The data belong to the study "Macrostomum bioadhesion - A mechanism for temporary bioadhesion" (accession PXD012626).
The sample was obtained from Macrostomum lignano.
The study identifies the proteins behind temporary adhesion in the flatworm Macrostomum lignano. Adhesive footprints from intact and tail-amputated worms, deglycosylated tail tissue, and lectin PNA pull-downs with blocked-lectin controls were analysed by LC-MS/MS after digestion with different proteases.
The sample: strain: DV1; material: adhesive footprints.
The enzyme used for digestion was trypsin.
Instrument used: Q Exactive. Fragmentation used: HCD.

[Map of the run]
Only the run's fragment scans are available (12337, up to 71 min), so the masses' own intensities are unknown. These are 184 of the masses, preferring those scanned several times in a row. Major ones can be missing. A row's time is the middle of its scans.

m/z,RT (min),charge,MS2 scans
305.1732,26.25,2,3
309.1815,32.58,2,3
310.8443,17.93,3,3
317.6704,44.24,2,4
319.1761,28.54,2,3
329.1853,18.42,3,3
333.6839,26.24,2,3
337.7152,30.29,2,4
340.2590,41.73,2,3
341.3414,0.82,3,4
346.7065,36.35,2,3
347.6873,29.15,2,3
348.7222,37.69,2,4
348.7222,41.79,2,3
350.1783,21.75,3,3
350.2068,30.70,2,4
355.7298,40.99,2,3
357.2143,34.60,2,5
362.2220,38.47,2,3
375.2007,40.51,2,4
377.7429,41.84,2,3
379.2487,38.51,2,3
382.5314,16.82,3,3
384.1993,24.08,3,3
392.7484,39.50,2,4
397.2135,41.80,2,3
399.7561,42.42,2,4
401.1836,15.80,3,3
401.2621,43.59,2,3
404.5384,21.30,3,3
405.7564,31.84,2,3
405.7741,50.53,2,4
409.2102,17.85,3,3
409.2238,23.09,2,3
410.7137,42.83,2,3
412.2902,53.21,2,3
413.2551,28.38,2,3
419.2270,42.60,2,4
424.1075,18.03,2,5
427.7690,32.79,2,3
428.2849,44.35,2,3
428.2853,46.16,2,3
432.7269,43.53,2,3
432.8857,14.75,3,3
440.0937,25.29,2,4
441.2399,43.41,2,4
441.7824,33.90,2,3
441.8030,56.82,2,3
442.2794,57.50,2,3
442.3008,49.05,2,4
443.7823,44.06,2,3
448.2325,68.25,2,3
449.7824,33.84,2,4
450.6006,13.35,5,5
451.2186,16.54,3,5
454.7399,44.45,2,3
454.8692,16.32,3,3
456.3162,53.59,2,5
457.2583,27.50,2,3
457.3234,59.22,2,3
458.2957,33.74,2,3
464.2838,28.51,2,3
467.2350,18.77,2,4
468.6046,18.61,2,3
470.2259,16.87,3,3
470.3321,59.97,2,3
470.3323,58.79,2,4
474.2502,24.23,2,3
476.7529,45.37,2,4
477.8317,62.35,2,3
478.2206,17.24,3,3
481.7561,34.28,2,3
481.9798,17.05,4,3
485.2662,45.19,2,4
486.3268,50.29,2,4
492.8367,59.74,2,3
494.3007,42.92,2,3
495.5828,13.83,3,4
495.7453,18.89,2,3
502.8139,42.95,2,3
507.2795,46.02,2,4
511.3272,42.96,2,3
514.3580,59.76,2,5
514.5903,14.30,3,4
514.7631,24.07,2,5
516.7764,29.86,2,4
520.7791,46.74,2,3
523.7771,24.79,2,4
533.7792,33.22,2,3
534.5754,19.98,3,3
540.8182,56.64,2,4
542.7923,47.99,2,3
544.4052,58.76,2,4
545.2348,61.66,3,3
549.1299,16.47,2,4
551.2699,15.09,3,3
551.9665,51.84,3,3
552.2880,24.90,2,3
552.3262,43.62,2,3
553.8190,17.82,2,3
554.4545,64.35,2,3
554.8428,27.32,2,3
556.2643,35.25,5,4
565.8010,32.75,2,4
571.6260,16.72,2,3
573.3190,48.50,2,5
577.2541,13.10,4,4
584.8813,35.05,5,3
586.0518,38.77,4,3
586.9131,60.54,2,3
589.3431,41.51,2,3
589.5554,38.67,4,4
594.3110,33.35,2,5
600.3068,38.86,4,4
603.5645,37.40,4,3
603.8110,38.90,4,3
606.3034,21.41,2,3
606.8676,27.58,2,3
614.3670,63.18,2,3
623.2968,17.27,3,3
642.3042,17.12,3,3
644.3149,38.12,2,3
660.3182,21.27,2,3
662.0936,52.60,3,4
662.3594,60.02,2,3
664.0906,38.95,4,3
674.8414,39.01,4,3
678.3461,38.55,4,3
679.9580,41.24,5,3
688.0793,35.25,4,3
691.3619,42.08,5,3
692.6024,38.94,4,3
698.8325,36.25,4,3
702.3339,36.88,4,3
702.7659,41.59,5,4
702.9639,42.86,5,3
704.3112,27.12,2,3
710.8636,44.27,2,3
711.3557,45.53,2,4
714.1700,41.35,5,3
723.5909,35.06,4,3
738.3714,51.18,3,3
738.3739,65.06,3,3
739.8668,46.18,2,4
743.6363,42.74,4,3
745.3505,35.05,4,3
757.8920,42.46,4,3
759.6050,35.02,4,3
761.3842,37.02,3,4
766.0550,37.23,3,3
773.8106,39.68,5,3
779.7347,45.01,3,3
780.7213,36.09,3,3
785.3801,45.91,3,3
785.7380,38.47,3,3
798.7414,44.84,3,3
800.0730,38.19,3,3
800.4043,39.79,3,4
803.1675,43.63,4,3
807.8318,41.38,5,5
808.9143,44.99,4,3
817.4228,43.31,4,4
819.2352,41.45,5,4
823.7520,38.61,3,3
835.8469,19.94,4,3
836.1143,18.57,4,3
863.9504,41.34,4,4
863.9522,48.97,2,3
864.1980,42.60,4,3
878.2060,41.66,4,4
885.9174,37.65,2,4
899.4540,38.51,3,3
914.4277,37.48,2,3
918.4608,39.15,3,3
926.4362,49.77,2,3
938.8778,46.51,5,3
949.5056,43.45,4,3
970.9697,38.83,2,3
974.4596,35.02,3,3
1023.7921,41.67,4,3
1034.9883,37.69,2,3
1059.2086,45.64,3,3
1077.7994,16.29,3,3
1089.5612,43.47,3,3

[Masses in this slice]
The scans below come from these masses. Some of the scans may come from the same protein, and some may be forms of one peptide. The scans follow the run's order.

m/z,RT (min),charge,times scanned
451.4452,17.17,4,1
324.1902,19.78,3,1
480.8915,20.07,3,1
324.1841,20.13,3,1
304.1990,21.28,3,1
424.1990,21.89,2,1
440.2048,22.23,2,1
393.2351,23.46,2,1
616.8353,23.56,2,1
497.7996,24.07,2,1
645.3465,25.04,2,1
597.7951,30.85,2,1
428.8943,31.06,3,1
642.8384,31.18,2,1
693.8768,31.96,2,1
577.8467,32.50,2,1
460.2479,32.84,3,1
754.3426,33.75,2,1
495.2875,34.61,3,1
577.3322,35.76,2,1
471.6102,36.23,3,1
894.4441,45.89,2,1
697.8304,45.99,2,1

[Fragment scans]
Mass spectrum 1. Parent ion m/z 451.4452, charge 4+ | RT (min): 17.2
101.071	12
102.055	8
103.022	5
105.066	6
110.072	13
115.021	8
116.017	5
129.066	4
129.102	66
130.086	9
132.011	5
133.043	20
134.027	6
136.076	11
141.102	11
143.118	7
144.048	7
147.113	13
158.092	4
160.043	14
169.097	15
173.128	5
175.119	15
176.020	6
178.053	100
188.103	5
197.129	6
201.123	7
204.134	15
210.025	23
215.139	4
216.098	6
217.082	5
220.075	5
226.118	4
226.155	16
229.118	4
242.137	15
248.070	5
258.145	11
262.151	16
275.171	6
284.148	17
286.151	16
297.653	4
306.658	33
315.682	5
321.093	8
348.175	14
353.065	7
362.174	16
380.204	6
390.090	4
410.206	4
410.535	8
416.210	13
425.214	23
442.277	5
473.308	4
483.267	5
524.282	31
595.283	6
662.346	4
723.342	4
Sequence: C(+57.02)SC(+57.02)PKPAVETGHC(+57.02)N(+0.98)GK
Confidence in the match: 40%
Ions assigned: 102.06 -> E immonium, 110.07 -> H immonium, 129.10 -> y1-H2O+, 130.09 -> y1-NH3+, 133.04 -> a1+, 147.11 -> y1+, 204.13 -> y2+, 220.08 -> a2+, 248.07 -> b2+, 390.09 -> b3-H2O+

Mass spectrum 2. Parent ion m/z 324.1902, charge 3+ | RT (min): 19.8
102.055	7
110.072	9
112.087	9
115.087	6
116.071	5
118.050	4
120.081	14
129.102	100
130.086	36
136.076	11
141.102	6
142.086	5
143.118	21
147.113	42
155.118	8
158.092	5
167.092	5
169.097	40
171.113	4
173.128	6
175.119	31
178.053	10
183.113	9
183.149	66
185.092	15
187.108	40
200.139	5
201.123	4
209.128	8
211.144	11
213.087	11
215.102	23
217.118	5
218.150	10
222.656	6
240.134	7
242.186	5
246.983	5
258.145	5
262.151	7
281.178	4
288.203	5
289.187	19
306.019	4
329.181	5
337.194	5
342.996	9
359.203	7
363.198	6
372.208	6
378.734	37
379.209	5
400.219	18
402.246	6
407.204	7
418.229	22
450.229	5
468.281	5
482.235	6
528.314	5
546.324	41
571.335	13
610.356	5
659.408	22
Sequence: VDPIKEAAK
Confidence in the match: 99%
Ions assigned: 102.06 -> E immonium, 129.10 -> y1-H2O+, 130.09 -> y1-NH3+, 147.11 -> y1+, 187.11 -> a2+, 200.14 -> y2-H2O+, 201.12 -> y2-NH3+, 215.10 -> b2+, 218.15 -> y2+, 289.19 -> y3+, 329.18 -> internal-KEA, 378.73 -> y7++, 400.22 -> y4-H2O+, 418.23 -> y4+, 468.28 -> internal-PIKE, 528.31 -> y5-H2O+, 546.32 -> y5+, 610.36 -> internal-PIKEAA, 659.41 -> y6+

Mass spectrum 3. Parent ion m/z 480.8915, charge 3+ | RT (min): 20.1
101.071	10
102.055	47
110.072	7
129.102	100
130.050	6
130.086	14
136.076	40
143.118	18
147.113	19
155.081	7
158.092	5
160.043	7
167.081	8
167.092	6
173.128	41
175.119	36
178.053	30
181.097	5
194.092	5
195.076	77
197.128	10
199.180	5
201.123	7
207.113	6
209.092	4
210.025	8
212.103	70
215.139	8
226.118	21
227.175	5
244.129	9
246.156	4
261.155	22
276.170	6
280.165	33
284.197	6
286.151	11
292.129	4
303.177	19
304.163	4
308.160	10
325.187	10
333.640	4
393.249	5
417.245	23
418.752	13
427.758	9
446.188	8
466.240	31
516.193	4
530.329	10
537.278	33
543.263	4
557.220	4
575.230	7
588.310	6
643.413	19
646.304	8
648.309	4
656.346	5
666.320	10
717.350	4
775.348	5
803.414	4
Sequence: SLKSDDEEAYQR
Confidence in the match: 99%
Ions assigned: 101.07 -> Q immonium, 102.06 -> E immonium, 136.08 -> Y immonium, 158.09 -> y1-NH3+, 173.13 -> a2+, 175.12 -> y1+, 201.12 -> b2+, 286.15 -> y2-NH3+, 303.18 -> y2+, 446.19 -> internal-KSDD, 466.24 -> y3+, 537.28 -> y4+, 646.30 -> b6+, 648.31 -> y5-H2O+, 666.32 -> y5+, 775.35 -> b7+

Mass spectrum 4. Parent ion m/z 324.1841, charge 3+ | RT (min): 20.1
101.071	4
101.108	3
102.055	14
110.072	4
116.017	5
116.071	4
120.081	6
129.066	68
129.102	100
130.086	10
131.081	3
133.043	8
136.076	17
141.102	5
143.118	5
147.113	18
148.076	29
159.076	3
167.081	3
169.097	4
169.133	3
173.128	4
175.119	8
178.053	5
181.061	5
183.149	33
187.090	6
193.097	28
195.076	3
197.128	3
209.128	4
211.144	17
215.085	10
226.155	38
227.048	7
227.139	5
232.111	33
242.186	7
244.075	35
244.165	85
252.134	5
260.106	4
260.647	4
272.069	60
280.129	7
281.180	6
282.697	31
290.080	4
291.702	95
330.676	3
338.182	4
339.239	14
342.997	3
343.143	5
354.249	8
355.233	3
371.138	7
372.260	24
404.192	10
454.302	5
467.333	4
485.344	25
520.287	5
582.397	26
Sequence: EC(+57.02)VPLKPK
Confidence in the match: 99%
Ions assigned: 101.11 -> K immonium, 102.06 -> a1+, 129.10 -> y1-H2O+, 130.09 -> y1-NH3+, 133.04 -> C(cam) immonium, 147.11 -> y1+, 226.16 -> y2-H2O+, 227.14 -> y2-NH3+, 244.17 -> y2+, 272.07 -> b2-H2O+, 290.08 -> b2+, 291.70 -> y5++, 339.24 -> internal-PLK, 354.25 -> y3-H2O+, 355.23 -> y3-NH3+, 371.14 -> b3-H2O+, 372.26 -> y3+, 467.33 -> y4-H2O+, 485.34 -> y4+, 582.40 -> y5+

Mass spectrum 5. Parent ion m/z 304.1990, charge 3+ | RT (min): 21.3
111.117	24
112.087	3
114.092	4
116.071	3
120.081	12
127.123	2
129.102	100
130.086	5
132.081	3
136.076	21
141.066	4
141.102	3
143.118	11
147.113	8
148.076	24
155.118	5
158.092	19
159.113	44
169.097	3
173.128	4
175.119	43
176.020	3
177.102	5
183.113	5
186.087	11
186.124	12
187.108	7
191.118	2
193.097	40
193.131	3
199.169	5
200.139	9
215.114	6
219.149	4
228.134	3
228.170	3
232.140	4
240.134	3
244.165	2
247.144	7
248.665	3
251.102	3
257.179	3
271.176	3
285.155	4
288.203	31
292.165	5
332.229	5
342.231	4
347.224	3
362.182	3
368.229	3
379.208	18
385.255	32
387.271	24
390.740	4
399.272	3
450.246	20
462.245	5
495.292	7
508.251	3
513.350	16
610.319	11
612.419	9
Sequence: INAVKPLR
Confidence in the match: 99%
Ions assigned: 112.09 -> R-NH3 immonium, 158.09 -> y1-NH3+, 175.12 -> y1+, 193.13 -> y3++, 200.14 -> a2+, 228.13 -> b2+, 248.67 -> y4-NH3++, 257.18 -> y4++, 271.18 -> a3+, 285.16 -> internal-NAV, 288.20 -> y2+, 342.23 -> y6++, 368.23 -> y3-NH3+, 385.26 -> y3+, 390.74 -> y7-NH3++, 513.35 -> y4+, 612.42 -> y5+

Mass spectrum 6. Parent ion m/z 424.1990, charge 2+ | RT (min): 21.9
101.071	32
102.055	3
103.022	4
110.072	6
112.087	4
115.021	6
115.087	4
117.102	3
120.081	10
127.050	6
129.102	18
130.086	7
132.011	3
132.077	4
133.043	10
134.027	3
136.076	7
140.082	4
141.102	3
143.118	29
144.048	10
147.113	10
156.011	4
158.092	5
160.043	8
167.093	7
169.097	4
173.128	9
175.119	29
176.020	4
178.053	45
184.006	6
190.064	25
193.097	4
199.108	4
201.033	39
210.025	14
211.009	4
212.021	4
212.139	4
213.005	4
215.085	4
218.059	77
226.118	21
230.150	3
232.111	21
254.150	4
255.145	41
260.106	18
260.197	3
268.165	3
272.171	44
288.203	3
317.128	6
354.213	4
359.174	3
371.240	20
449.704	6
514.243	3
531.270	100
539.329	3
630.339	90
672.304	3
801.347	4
Sequence: GC(+57.02)VC(+57.02)VPR
Confidence in the match: 99%
Ions assigned: 112.09 -> R-NH3 immonium, 133.04 -> C(cam) immonium, 158.09 -> y1-NH3+, 175.12 -> y1+, 190.06 -> a2+, 218.06 -> b2+, 232.11 -> internal-C(+57.02)V-CO, 255.15 -> y2-NH3+, 260.11 -> internal-C(+57.02)V, 272.17 -> y2+, 317.13 -> b3+, 354.21 -> y3-NH3+, 359.17 -> internal-VC(+57.02)V, 371.24 -> y3+, 514.24 -> y4-NH3+, 531.27 -> y4+, 630.34 -> y5+

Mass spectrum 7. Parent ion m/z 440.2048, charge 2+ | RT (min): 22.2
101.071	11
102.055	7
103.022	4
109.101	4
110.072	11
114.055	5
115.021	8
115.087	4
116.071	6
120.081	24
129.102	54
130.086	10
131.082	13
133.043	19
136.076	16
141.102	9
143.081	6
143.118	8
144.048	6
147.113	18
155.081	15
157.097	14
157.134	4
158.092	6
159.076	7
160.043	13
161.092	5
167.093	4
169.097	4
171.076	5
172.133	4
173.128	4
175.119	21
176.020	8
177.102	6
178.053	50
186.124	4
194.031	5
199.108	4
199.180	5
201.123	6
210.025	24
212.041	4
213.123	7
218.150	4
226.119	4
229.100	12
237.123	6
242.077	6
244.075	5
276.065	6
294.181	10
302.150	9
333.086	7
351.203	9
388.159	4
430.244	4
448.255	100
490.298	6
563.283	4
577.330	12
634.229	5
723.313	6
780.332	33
Sequence: VGC(+57.02)DPGFK
Confidence in the match: 99%
Ions assigned: 120.08 -> F immonium, 129.10 -> a2+, 130.09 -> y1-NH3+, 133.04 -> C(cam) immonium, 147.11 -> y1+, 157.10 -> b2+, 294.18 -> y2+, 302.15 -> internal-PGF, 333.09 -> internal-GC(+57.02)D, 351.20 -> y3+, 430.24 -> y4-H2O+, 448.26 -> y4+, 563.28 -> y5+, 723.31 -> y6+, 780.33 -> y7+

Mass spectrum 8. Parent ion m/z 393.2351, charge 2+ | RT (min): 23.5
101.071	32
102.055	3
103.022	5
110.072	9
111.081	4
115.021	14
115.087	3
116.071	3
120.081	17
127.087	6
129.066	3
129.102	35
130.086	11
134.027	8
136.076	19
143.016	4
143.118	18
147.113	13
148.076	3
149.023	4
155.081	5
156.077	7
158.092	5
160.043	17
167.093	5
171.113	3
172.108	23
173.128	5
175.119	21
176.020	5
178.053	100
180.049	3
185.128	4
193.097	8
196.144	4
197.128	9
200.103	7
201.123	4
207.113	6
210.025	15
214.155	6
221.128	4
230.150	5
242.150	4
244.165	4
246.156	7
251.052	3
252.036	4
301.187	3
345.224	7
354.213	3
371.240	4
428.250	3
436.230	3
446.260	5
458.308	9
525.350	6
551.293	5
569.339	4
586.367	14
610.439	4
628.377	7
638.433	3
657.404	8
Sequence: (+57.02)-AAQLGIR
Confidence in the match: 85%
Ions assigned: 101.07 -> a1+, 129.07 -> b1+, 158.09 -> y1-NH3+, 172.11 -> a2+, 175.12 -> y1+, 200.10 -> b2+, 345.22 -> y3+, 458.31 -> y4+, 569.34 -> y5-NH3+, 586.37 -> y5+, 657.40 -> y6+

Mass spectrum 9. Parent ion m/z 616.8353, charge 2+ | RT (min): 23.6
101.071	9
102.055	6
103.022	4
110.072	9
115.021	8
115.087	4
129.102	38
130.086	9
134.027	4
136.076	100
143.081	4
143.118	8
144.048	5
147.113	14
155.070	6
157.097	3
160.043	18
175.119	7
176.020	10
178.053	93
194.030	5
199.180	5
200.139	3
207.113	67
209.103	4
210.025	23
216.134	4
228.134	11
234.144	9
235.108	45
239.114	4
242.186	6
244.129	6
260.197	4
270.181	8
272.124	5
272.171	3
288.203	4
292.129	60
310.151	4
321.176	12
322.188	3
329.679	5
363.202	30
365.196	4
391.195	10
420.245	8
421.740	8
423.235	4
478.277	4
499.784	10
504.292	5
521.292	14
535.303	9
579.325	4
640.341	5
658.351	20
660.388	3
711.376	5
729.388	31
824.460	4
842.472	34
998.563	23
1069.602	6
Sequence: YAGVIAHTVSSK
Confidence in the match: 99%
Ions assigned: 110.07 -> H immonium, 129.10 -> y1-H2O+, 130.09 -> y1-NH3+, 136.08 -> Y immonium, 147.11 -> y1+, 157.10 -> internal-GV, 207.11 -> a2+, 209.10 -> internal-AH, 216.13 -> y2-H2O+, 228.13 -> internal-AGV, 234.14 -> y2+, 235.11 -> b2+, 239.11 -> internal-HT, 270.18 -> internal-GVI, 292.13 -> b3+, 310.15 -> internal-AHT, 321.18 -> y3+, 322.19 -> internal-IAH, 329.68 -> y6++, 363.20 -> a4+, 365.20 -> y7++, 391.20 -> b4+, 420.25 -> y4+, 421.74 -> y8++, 423.24 -> internal-IAHT, 499.78 -> y10++, 521.29 -> y5+, 535.30 -> y11++, 640.34 -> y6-H2O+, 658.35 -> y6+, 711.38 -> y7-H2O+, 729.39 -> y7+, 824.46 -> y8-H2O+, 842.47 -> y8+, 998.56 -> y10+, 1069.60 -> y11+

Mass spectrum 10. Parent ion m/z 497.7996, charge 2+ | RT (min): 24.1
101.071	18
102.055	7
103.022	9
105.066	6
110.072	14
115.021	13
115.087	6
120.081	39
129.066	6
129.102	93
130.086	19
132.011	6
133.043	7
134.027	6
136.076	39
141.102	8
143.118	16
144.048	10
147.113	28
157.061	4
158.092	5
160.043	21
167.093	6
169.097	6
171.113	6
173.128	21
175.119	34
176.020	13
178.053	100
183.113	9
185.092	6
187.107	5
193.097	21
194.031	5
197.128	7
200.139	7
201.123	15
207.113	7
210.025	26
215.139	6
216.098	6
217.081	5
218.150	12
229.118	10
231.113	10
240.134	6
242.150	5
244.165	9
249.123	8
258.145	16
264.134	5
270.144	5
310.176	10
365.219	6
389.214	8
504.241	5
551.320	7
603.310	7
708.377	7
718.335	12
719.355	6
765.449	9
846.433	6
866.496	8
Sequence: KTTILQYK
Confidence in the match: 90%
Ions assigned: 101.07 -> Q immonium, 129.10 -> y1-H2O+, 130.09 -> y1-NH3+, 136.08 -> Y immonium, 147.11 -> y1+, 310.18 -> y2+, 551.32 -> y4+, 765.45 -> y6+, 866.50 -> y7+

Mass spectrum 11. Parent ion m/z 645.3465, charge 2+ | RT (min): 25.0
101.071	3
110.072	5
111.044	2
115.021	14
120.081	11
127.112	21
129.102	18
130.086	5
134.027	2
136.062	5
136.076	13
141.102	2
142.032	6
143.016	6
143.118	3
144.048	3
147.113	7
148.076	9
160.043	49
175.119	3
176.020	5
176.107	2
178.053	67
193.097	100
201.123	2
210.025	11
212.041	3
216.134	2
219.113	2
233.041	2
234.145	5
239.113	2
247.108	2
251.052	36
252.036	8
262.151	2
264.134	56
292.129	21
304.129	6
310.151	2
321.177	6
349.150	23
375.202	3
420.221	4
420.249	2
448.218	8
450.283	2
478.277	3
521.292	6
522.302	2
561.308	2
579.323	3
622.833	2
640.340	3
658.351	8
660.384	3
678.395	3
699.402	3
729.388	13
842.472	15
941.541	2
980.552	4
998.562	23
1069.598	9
Compared with scan 9, this peptide measures about 57.02 Da heavier. Shared peaks include scan 9's y3+, y4+, y5+, y6+, y7+, y8+, y10+ and y11+. Moved by the same mass: scan 9's b2+ to 292.13, b3+ to 349.15, b4+ to 448.22.
Sequence: (+57.02)-YAGVIAHTVSSK
Confidence in the match: 85%
Ions assigned: 110.07 -> H immonium, 129.10 -> y1-H2O+, 130.09 -> y1-NH3+, 136.08 -> Y immonium, 147.11 -> y1+, 193.10 -> a1+, 201.12 -> internal-TV, 216.13 -> y2-H2O+, 234.15 -> y2+, 239.11 -> internal-HT, 264.13 -> a2+, 292.13 -> b2+, 310.15 -> internal-AHT, 321.18 -> y3+, 349.15 -> b3+, 420.22 -> a4+, 420.25 -> y4+, 448.22 -> b4+, 521.29 -> y5+, 561.31 -> b5+, 640.34 -> y6-H2O+, 658.35 -> y6+, 729.39 -> y7+, 842.47 -> y8+, 941.54 -> y9+, 980.55 -> y10-H2O+, 998.56 -> y10+, 1069.60 -> y11+

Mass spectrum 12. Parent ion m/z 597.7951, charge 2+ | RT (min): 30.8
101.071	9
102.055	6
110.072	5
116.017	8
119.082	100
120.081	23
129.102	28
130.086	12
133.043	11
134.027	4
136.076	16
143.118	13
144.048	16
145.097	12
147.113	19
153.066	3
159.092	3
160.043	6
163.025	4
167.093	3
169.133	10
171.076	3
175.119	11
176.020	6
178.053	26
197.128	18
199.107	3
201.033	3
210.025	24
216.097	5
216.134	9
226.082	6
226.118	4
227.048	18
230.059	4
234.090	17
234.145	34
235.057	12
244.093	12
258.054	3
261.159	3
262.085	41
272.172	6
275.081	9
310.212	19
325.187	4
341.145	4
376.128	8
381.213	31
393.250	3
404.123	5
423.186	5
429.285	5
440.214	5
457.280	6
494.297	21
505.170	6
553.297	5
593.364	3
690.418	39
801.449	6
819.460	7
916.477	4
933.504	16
Sequence: TC(+57.02)NEPVLFSK
Confidence in the match: 99%
Ions assigned: 102.06 -> E immonium, 120.08 -> F immonium, 129.10 -> y1-H2O+, 130.09 -> y1-NH3+, 133.04 -> C(cam) immonium, 147.11 -> y1+, 216.13 -> y2-H2O+, 234.09 -> a2+, 234.15 -> y2+, 262.09 -> b2+, 310.21 -> internal-PVL, 341.15 -> internal-NEP, 376.13 -> b3+, 381.21 -> y3+, 404.12 -> internal-C(+57.02)NE, 440.21 -> internal-NEPV, 457.28 -> internal-PVLF, 494.30 -> y4+, 505.17 -> b4+, 593.36 -> y5+, 690.42 -> y6+, 801.45 -> y7-H2O+, 819.46 -> y7+, 916.48 -> y8-NH3+, 933.50 -> y8+

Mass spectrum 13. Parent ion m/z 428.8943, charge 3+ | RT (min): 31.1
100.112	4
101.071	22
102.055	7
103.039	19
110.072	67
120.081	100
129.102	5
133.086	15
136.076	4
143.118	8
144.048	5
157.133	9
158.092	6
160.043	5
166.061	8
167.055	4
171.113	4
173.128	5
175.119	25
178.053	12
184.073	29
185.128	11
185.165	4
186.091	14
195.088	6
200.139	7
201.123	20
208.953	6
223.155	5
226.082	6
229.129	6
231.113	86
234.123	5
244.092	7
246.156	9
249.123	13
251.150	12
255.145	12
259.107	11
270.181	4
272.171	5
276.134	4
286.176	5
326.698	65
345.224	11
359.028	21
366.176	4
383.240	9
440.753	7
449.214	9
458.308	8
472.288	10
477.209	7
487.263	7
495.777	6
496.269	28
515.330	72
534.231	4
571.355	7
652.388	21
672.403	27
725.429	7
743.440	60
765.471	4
Sequence: EFQDIHGLVAR
Confidence in the match: 99%
Ions assigned: 101.07 -> Q immonium, 102.06 -> a1+, 110.07 -> H immonium, 120.08 -> F immonium, 143.12 -> internal-GL-CO, 158.09 -> y1-NH3+, 171.11 -> internal-GL, 175.12 -> y1+, 195.09 -> internal-HG, 223.16 -> internal-IH-CO, 229.13 -> y2-NH3+, 244.09 -> internal-QD, 246.16 -> y2+, 249.12 -> a2+, 251.15 -> internal-IH, 259.11 -> b2-H2O+, 270.18 -> internal-GLV, 276.13 -> internal-FQ, 326.70 -> y6++, 345.22 -> y3+, 366.18 -> internal-DIH, 383.24 -> y7++, 440.75 -> y8++, 458.31 -> y4+, 495.78 -> y9-H2O++, 496.27 -> y9-NH3++, 515.33 -> y5+, 652.39 -> y6+, 765.47 -> y7+

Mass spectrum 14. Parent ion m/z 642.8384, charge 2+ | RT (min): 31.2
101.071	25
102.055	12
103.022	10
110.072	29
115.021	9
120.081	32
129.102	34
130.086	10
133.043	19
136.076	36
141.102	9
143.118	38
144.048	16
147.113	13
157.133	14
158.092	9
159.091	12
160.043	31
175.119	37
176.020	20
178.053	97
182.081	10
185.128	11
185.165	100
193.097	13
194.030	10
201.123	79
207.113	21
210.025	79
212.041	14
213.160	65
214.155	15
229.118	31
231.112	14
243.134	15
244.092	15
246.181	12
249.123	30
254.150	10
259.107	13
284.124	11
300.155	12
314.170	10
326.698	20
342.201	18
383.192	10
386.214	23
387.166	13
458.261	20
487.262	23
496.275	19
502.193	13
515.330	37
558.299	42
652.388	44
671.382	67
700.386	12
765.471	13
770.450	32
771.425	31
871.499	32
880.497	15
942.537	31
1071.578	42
The same neutral mass as scan 13, at another charge and at about the same time. Recurring here: scan 13's y1+, y5+, y6+, y6++ and y7+.
Sequence: EFQDIHGLVAR
Confidence in the match: 99%
Ions assigned: 101.07 -> Q immonium, 102.06 -> a1+, 110.07 -> H immonium, 120.08 -> F immonium, 158.09 -> y1-NH3+, 175.12 -> y1+, 249.12 -> a2+, 259.11 -> b2-H2O+, 326.70 -> y6++, 387.17 -> b3-H2O+, 502.19 -> b4-H2O+, 515.33 -> y5+, 652.39 -> y6+, 765.47 -> y7+, 880.50 -> y8+
Probable co-eluting peptide: VLEATVIATGPGR/2 at m/z 642.37, with 213.16 -> b2+, 342.20 -> b3+, 386.21 -> y4+, 487.26 -> y5+, 558.30 -> y6+, 671.38 -> y7+, 770.45 -> y8+, 871.50 -> y9+, 942.54 -> y10+, 1071.58 -> y11+

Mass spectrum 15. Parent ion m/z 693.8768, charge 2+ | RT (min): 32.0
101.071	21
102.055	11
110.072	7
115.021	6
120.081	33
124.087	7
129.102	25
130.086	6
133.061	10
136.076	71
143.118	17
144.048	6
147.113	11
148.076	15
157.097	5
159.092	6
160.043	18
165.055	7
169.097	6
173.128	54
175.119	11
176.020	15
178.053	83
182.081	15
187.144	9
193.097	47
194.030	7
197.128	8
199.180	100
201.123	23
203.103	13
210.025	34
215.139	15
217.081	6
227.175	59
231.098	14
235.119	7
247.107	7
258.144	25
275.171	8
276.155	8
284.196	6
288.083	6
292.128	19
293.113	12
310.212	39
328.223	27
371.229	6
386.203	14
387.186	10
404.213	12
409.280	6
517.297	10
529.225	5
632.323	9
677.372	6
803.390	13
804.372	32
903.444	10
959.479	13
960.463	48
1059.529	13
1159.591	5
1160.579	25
Sequence: IITVGVGDDIQEK
Confidence in the match: 99%
Ions assigned: 101.07 -> Q immonium, 102.06 -> E immonium, 129.10 -> y1-H2O+, 130.09 -> y1-NH3+, 147.11 -> y1+, 199.18 -> a2+, 227.18 -> b2+, 258.14 -> y2-H2O+, 276.16 -> y2+, 288.08 -> internal-GDD, 310.21 -> b3-H2O+, 328.22 -> b3+, 371.23 -> internal-ITVG, 386.20 -> y3-H2O+, 387.19 -> y3-NH3+, 404.21 -> y3+, 409.28 -> b4-H2O+, 517.30 -> y4+, 632.32 -> y5+, 804.37 -> y7+, 903.44 -> y8+, 960.46 -> y9+, 1059.53 -> y10+, 1160.58 -> y11+

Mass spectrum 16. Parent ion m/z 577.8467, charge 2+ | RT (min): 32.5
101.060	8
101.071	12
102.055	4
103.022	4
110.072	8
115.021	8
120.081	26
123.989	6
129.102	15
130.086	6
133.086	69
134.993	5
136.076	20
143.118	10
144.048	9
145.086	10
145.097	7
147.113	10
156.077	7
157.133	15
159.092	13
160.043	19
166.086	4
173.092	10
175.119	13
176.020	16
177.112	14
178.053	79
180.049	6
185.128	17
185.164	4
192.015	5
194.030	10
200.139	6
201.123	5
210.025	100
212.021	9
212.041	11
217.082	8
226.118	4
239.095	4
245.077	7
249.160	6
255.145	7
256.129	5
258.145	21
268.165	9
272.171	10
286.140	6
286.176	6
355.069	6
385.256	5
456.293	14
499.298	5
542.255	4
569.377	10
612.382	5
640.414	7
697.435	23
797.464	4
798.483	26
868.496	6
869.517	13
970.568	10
Sequence: LATATGAIALPR
Confidence in the match: 99%
Ions assigned: 157.13 -> a2+, 175.12 -> y1+, 185.13 -> b2+, 255.15 -> y2-NH3+, 268.17 -> b3-H2O+, 272.17 -> y2+, 286.18 -> b3+, 385.26 -> y3+, 456.29 -> y4+, 569.38 -> y5+, 640.41 -> y6+, 697.44 -> y7+, 798.48 -> y8+, 869.52 -> y9+, 970.57 -> y10+

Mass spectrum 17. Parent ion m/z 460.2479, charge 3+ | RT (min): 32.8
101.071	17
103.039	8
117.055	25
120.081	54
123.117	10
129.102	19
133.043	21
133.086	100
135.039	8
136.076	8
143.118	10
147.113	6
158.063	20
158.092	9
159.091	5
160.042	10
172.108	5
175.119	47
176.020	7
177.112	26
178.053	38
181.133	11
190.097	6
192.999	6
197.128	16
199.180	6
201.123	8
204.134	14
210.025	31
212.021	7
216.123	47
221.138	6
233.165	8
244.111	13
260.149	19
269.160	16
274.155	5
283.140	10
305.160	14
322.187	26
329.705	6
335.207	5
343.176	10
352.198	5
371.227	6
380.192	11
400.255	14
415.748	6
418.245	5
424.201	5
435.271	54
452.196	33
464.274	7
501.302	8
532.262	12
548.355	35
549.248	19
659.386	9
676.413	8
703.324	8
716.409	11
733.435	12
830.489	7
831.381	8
Sequence: KYC(+57.02)PPGQILFR
Confidence in the match: 99%
Ions assigned: 101.07 -> Q immonium, 120.08 -> F immonium, 133.04 -> C(cam) immonium, 136.08 -> Y immonium, 158.09 -> y1-NH3+, 175.12 -> y1+, 274.16 -> b2-H2O+, 283.14 -> internal-PGQ, 305.16 -> y2-NH3+, 322.19 -> y2+, 380.19 -> internal-PPGQ, 415.75 -> y7++, 418.25 -> y3-NH3+, 424.20 -> a3+, 435.27 -> y3+, 452.20 -> b3+, 464.27 -> y8++, 548.36 -> y4+, 549.25 -> b4+, 659.39 -> y5-NH3+, 676.41 -> y5+, 703.32 -> b6+, 716.41 -> y6-NH3+, 733.44 -> y6+, 830.49 -> y7+, 831.38 -> b7+

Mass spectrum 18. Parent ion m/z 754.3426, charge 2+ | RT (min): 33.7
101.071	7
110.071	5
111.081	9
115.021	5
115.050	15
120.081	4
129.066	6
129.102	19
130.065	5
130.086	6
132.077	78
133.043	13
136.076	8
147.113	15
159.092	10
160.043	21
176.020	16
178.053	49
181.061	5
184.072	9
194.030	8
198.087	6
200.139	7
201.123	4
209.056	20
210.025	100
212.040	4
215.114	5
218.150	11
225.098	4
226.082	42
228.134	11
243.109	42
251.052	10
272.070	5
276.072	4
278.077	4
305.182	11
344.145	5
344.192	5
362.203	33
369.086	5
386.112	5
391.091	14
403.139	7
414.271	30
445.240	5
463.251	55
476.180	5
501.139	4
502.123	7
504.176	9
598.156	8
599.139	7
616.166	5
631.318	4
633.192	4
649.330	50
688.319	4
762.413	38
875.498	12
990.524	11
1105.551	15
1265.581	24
Sequence: NQC(+57.02)DDILWTGSAK
Confidence in the match: 99%
Ions assigned: 101.07 -> Q immonium, 129.10 -> y1-H2O+, 130.09 -> y1-NH3+, 133.04 -> C(cam) immonium, 147.11 -> y1+, 159.09 -> W immonium, 200.14 -> y2-H2O+, 201.12 -> y2-NH3+, 215.11 -> a2+, 218.15 -> y2+, 225.10 -> b2-H2O+, 226.08 -> b2-NH3+, 243.11 -> b2+, 305.18 -> y3+, 344.15 -> internal-DDI, 344.19 -> y4-H2O+, 362.20 -> y4+, 386.11 -> b3-NH3+, 391.09 -> internal-C(+57.02)DD, 403.14 -> b3+, 445.24 -> y5-H2O+, 463.25 -> y5+, 501.14 -> b4-NH3+, 504.18 -> internal-C(+57.02)DDI, 616.17 -> b5-NH3+, 631.32 -> y6-H2O+, 633.19 -> b5+, 649.33 -> y6+, 688.32 -> y12-H2O++, 762.41 -> y7+, 875.50 -> y8+, 990.52 -> y9+, 1105.55 -> y10+, 1265.58 -> y11+

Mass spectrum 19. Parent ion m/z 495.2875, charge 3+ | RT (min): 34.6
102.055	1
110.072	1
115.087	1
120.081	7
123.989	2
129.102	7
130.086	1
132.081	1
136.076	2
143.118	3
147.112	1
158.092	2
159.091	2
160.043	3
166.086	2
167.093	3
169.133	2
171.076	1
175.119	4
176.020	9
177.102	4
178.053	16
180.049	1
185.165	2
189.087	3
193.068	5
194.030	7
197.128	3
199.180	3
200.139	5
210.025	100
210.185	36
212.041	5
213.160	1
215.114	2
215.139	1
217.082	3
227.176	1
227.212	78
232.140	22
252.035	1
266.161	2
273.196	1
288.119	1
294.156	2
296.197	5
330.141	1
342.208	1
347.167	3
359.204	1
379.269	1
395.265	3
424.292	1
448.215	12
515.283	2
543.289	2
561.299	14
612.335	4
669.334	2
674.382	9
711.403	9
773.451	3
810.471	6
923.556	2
Sequence: SEAKPVVVLLTDGR
Confidence in the match: 99%
Ions assigned: 102.06 -> E immonium, 158.09 -> y1-NH3+, 175.12 -> y1+, 189.09 -> a2+, 215.11 -> y2-NH3+, 217.08 -> b2+, 232.14 -> y2+, 288.12 -> b3+, 296.20 -> internal-PVV, 330.14 -> y3-NH3+, 347.17 -> y3+, 395.27 -> internal-PVVV, 424.29 -> internal-KPVV, 448.22 -> y4+, 543.29 -> y5-H2O+, 561.30 -> y5+, 612.34 -> b6+, 674.38 -> y6+, 711.40 -> b7+, 773.45 -> y7+, 810.47 -> b8+, 923.56 -> b9+

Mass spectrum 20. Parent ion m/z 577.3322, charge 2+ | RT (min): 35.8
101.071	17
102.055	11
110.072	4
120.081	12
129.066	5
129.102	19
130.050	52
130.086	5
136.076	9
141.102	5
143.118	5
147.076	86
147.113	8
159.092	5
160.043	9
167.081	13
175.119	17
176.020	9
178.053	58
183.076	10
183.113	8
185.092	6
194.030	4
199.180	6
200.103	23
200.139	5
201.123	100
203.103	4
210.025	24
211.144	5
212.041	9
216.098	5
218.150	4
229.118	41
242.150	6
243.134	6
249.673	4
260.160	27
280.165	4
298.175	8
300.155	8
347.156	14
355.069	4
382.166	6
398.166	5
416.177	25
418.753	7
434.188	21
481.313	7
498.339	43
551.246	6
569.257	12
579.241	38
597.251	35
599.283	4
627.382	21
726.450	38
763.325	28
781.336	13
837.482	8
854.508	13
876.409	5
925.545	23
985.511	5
Sequence: DIAQVEPLIR
Confidence in the match: 99%
Ions assigned: 101.07 -> Q immonium, 102.06 -> E immonium, 175.12 -> y1+, 201.12 -> a2+, 229.12 -> b2+, 300.16 -> b3+, 418.75 -> y7-H2O++, 481.31 -> y4-NH3+, 498.34 -> y4+, 627.38 -> y5+, 726.45 -> y6+, 837.48 -> y7-NH3+, 854.51 -> y7+, 925.55 -> y8+

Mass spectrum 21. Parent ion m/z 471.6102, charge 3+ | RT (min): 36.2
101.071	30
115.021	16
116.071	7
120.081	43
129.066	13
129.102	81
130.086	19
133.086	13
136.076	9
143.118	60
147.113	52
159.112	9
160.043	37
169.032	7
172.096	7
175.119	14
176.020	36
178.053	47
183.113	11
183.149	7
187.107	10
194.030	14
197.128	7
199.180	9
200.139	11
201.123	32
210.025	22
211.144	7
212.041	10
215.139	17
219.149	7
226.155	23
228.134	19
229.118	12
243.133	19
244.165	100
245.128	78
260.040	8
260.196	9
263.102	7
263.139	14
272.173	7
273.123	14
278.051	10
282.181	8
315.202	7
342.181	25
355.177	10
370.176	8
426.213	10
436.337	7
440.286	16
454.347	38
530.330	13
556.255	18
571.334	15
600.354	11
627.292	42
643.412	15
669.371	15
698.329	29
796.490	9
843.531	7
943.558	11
Sequence: GAIEVFDLKPVPK
Confidence in the match: 90%
Ions assigned: 101.07 -> a2+, 120.08 -> F immonium, 129.07 -> b2+, 129.10 -> y1-H2O+, 130.09 -> y1-NH3+, 147.11 -> y1+, 226.16 -> y2-H2O+, 244.17 -> y2+, 440.29 -> y4+, 796.49 -> y7+, 943.56 -> y8+

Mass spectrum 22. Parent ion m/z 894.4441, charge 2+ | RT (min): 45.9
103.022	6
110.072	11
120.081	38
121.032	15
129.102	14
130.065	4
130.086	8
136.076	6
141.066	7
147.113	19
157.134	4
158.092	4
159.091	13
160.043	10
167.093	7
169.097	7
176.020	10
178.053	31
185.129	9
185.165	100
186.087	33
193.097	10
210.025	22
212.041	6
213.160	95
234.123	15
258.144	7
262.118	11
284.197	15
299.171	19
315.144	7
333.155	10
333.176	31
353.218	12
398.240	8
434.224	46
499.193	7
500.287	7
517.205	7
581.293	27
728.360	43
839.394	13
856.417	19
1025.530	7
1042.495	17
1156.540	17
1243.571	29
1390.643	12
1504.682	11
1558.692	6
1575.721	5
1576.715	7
Sequence: VLANFSNWQFFTGEK
Confidence in the match: 99%
Ions assigned: 120.08 -> F immonium, 129.10 -> y1-H2O+, 130.09 -> y1-NH3+, 147.11 -> y1+, 157.13 -> internal-LA-CO, 158.09 -> internal-AN-CO, 159.09 -> W immonium, 185.13 -> internal-LA, 185.17 -> a2+, 186.09 -> internal-AN, 213.16 -> b2+, 234.12 -> internal-NF-CO, 258.14 -> y2-H2O+, 262.12 -> internal-NF, 284.20 -> b3+, 299.17 -> internal-LAN, 315.14 -> internal-WQ, 333.16 -> internal-ANF, 333.18 -> y3+, 398.24 -> b4+, 434.22 -> y4+, 581.29 -> y5+, 728.36 -> y6+, 839.39 -> y7-NH3+, 856.42 -> y7+, 1042.50 -> y8+, 1156.54 -> y9+, 1243.57 -> y10+, 1390.64 -> y11+, 1504.68 -> y12+, 1558.69 -> y13-NH3+, 1575.72 -> y13+, 1576.72 -> y13+ isotope

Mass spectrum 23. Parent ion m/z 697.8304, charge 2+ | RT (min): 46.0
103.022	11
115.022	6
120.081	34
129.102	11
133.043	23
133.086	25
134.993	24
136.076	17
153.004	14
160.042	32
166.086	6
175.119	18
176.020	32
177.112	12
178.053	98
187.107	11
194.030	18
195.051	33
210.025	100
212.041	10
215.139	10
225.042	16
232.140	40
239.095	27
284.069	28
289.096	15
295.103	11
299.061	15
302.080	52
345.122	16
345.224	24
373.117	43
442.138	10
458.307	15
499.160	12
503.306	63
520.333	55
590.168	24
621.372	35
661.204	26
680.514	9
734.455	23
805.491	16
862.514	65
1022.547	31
Sequence: C(+39.99)SAAC(+57.02)GALYLLGR
Confidence in the match: 70%
Ions assigned: 133.04 -> C(cam) immonium, 136.08 -> Y immonium, 175.12 -> y1+, 232.14 -> y2+, 284.07 -> b3-H2O+, 289.10 -> internal-AC(+57.02)G, 302.08 -> b3+, 345.12 -> a4+, 345.22 -> y3+, 373.12 -> b4+, 458.31 -> y4+, 590.17 -> b6+, 621.37 -> y5+, 661.20 -> b7+, 734.46 -> y6+, 805.49 -> y7+, 862.51 -> y8+, 1022.55 -> y9+

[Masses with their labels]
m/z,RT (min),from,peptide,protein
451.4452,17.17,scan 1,C(+57.02)SC(+57.02)PKPAVETGHC(+57.02)N(+0.98)GK (only a guess),"VWFA domain-containing protein (A0A267FF17), if the peptide is right"
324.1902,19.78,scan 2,VDPIKEAAK,VWFA domain-containing protein (A0A267FF17)
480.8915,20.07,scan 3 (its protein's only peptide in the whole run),SLKSDDEEAYQR,Large ribosomal subunit protein uL18 (A0A1I8HZ64) (rests on one peptide)
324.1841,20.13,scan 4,EC(+57.02)VPLKPK,VWFA domain-containing protein (A0A267FF17)
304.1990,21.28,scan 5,INAVKPLR,60S ribosomal protein L32 (A0A267ETT5)
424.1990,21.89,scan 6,GC(+57.02)VC(+57.02)VPR,VWFA domain-containing protein (A0A267FF17)
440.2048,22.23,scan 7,VGC(+57.02)DPGFK,VWFA domain-containing protein (A0A267FF17)
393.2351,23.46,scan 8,(+57.02)-AAQLGIR,60S ribosomal protein L32 (A0A267ETT5)
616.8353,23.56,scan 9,YAGVIAHTVSSK,60S ribosomal protein L32 (A0A267ETT5)
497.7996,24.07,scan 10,KTTILQYK,VWFA domain-containing protein (A0A267FF17)
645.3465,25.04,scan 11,(+57.02)-YAGVIAHTVSSK,60S ribosomal protein L32 (A0A267ETT5)
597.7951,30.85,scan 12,TC(+57.02)NEPVLFSK,VWFA domain-containing protein (A0A267FF17)
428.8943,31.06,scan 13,EFQDIHGLVAR,VWFA domain-containing protein (A0A267FF17)
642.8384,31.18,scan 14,EFQDIHGLVAR,VWFA domain-containing protein (A0A267FF17)
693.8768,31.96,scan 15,IITVGVGDDIQEK,a variant or close relative of VWFA domain-containing protein (A0A267FF17)
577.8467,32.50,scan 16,LATATGAIALPR,Uncharacterized protein (A0A267DYR8)
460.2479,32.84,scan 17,KYC(+57.02)PPGQILFR,VWFA domain-containing protein (A0A267FF17)
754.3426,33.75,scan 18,NQC(+57.02)DDILWTGSAK,VWFA domain-containing protein (A0A267FF17)
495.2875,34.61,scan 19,SEAKPVVVLLTDGR,a variant or close relative of VWFA domain-containing protein (A0A267FF17)
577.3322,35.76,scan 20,DIAQVEPLIR,Uncharacterized protein (A0A267DYR8)
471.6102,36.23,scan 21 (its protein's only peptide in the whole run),GAIEVFDLKPVPK,WSC domain-containing protein (A0A267GRG3) (rests on one peptide)
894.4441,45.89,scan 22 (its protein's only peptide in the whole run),VLANFSNWQFFTGEK,Translationally-controlled tumor protein homolog (A0A1I8J4X7) (rests on one peptide)
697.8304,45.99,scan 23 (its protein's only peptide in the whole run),C(+39.99)SAAC(+57.02)GALYLLGR (uncertain),"Glutathione S-transferase 3, mitochondrial (A0A267GER8), if the peptide is right (rests on one peptide)"

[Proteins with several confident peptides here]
- Scans 2, 4, 6, 7, 10, 12, 13, 14, 15, 17, 18 and 19: 11 peptides of VWFA domain-containing protein (BOX15_Mlig011403g2, A0A267FF17) or of its close relatives. Scan 1 may belong here too.
- Scans 5, 8, 9 and 11: 3 peptides of 60S ribosomal protein L32 (BOX15_Mlig014774g1, A0A267ETT5). These scans cover residues 6-13, 100-111 and 120-126 of its 141 residues.
- Scans 16 and 20: 2 peptides of Uncharacterized protein (BOX15_Mlig007856g2, A0A267DYR8). These scans cover residues 156-165 and 328-339 of its 548 residues.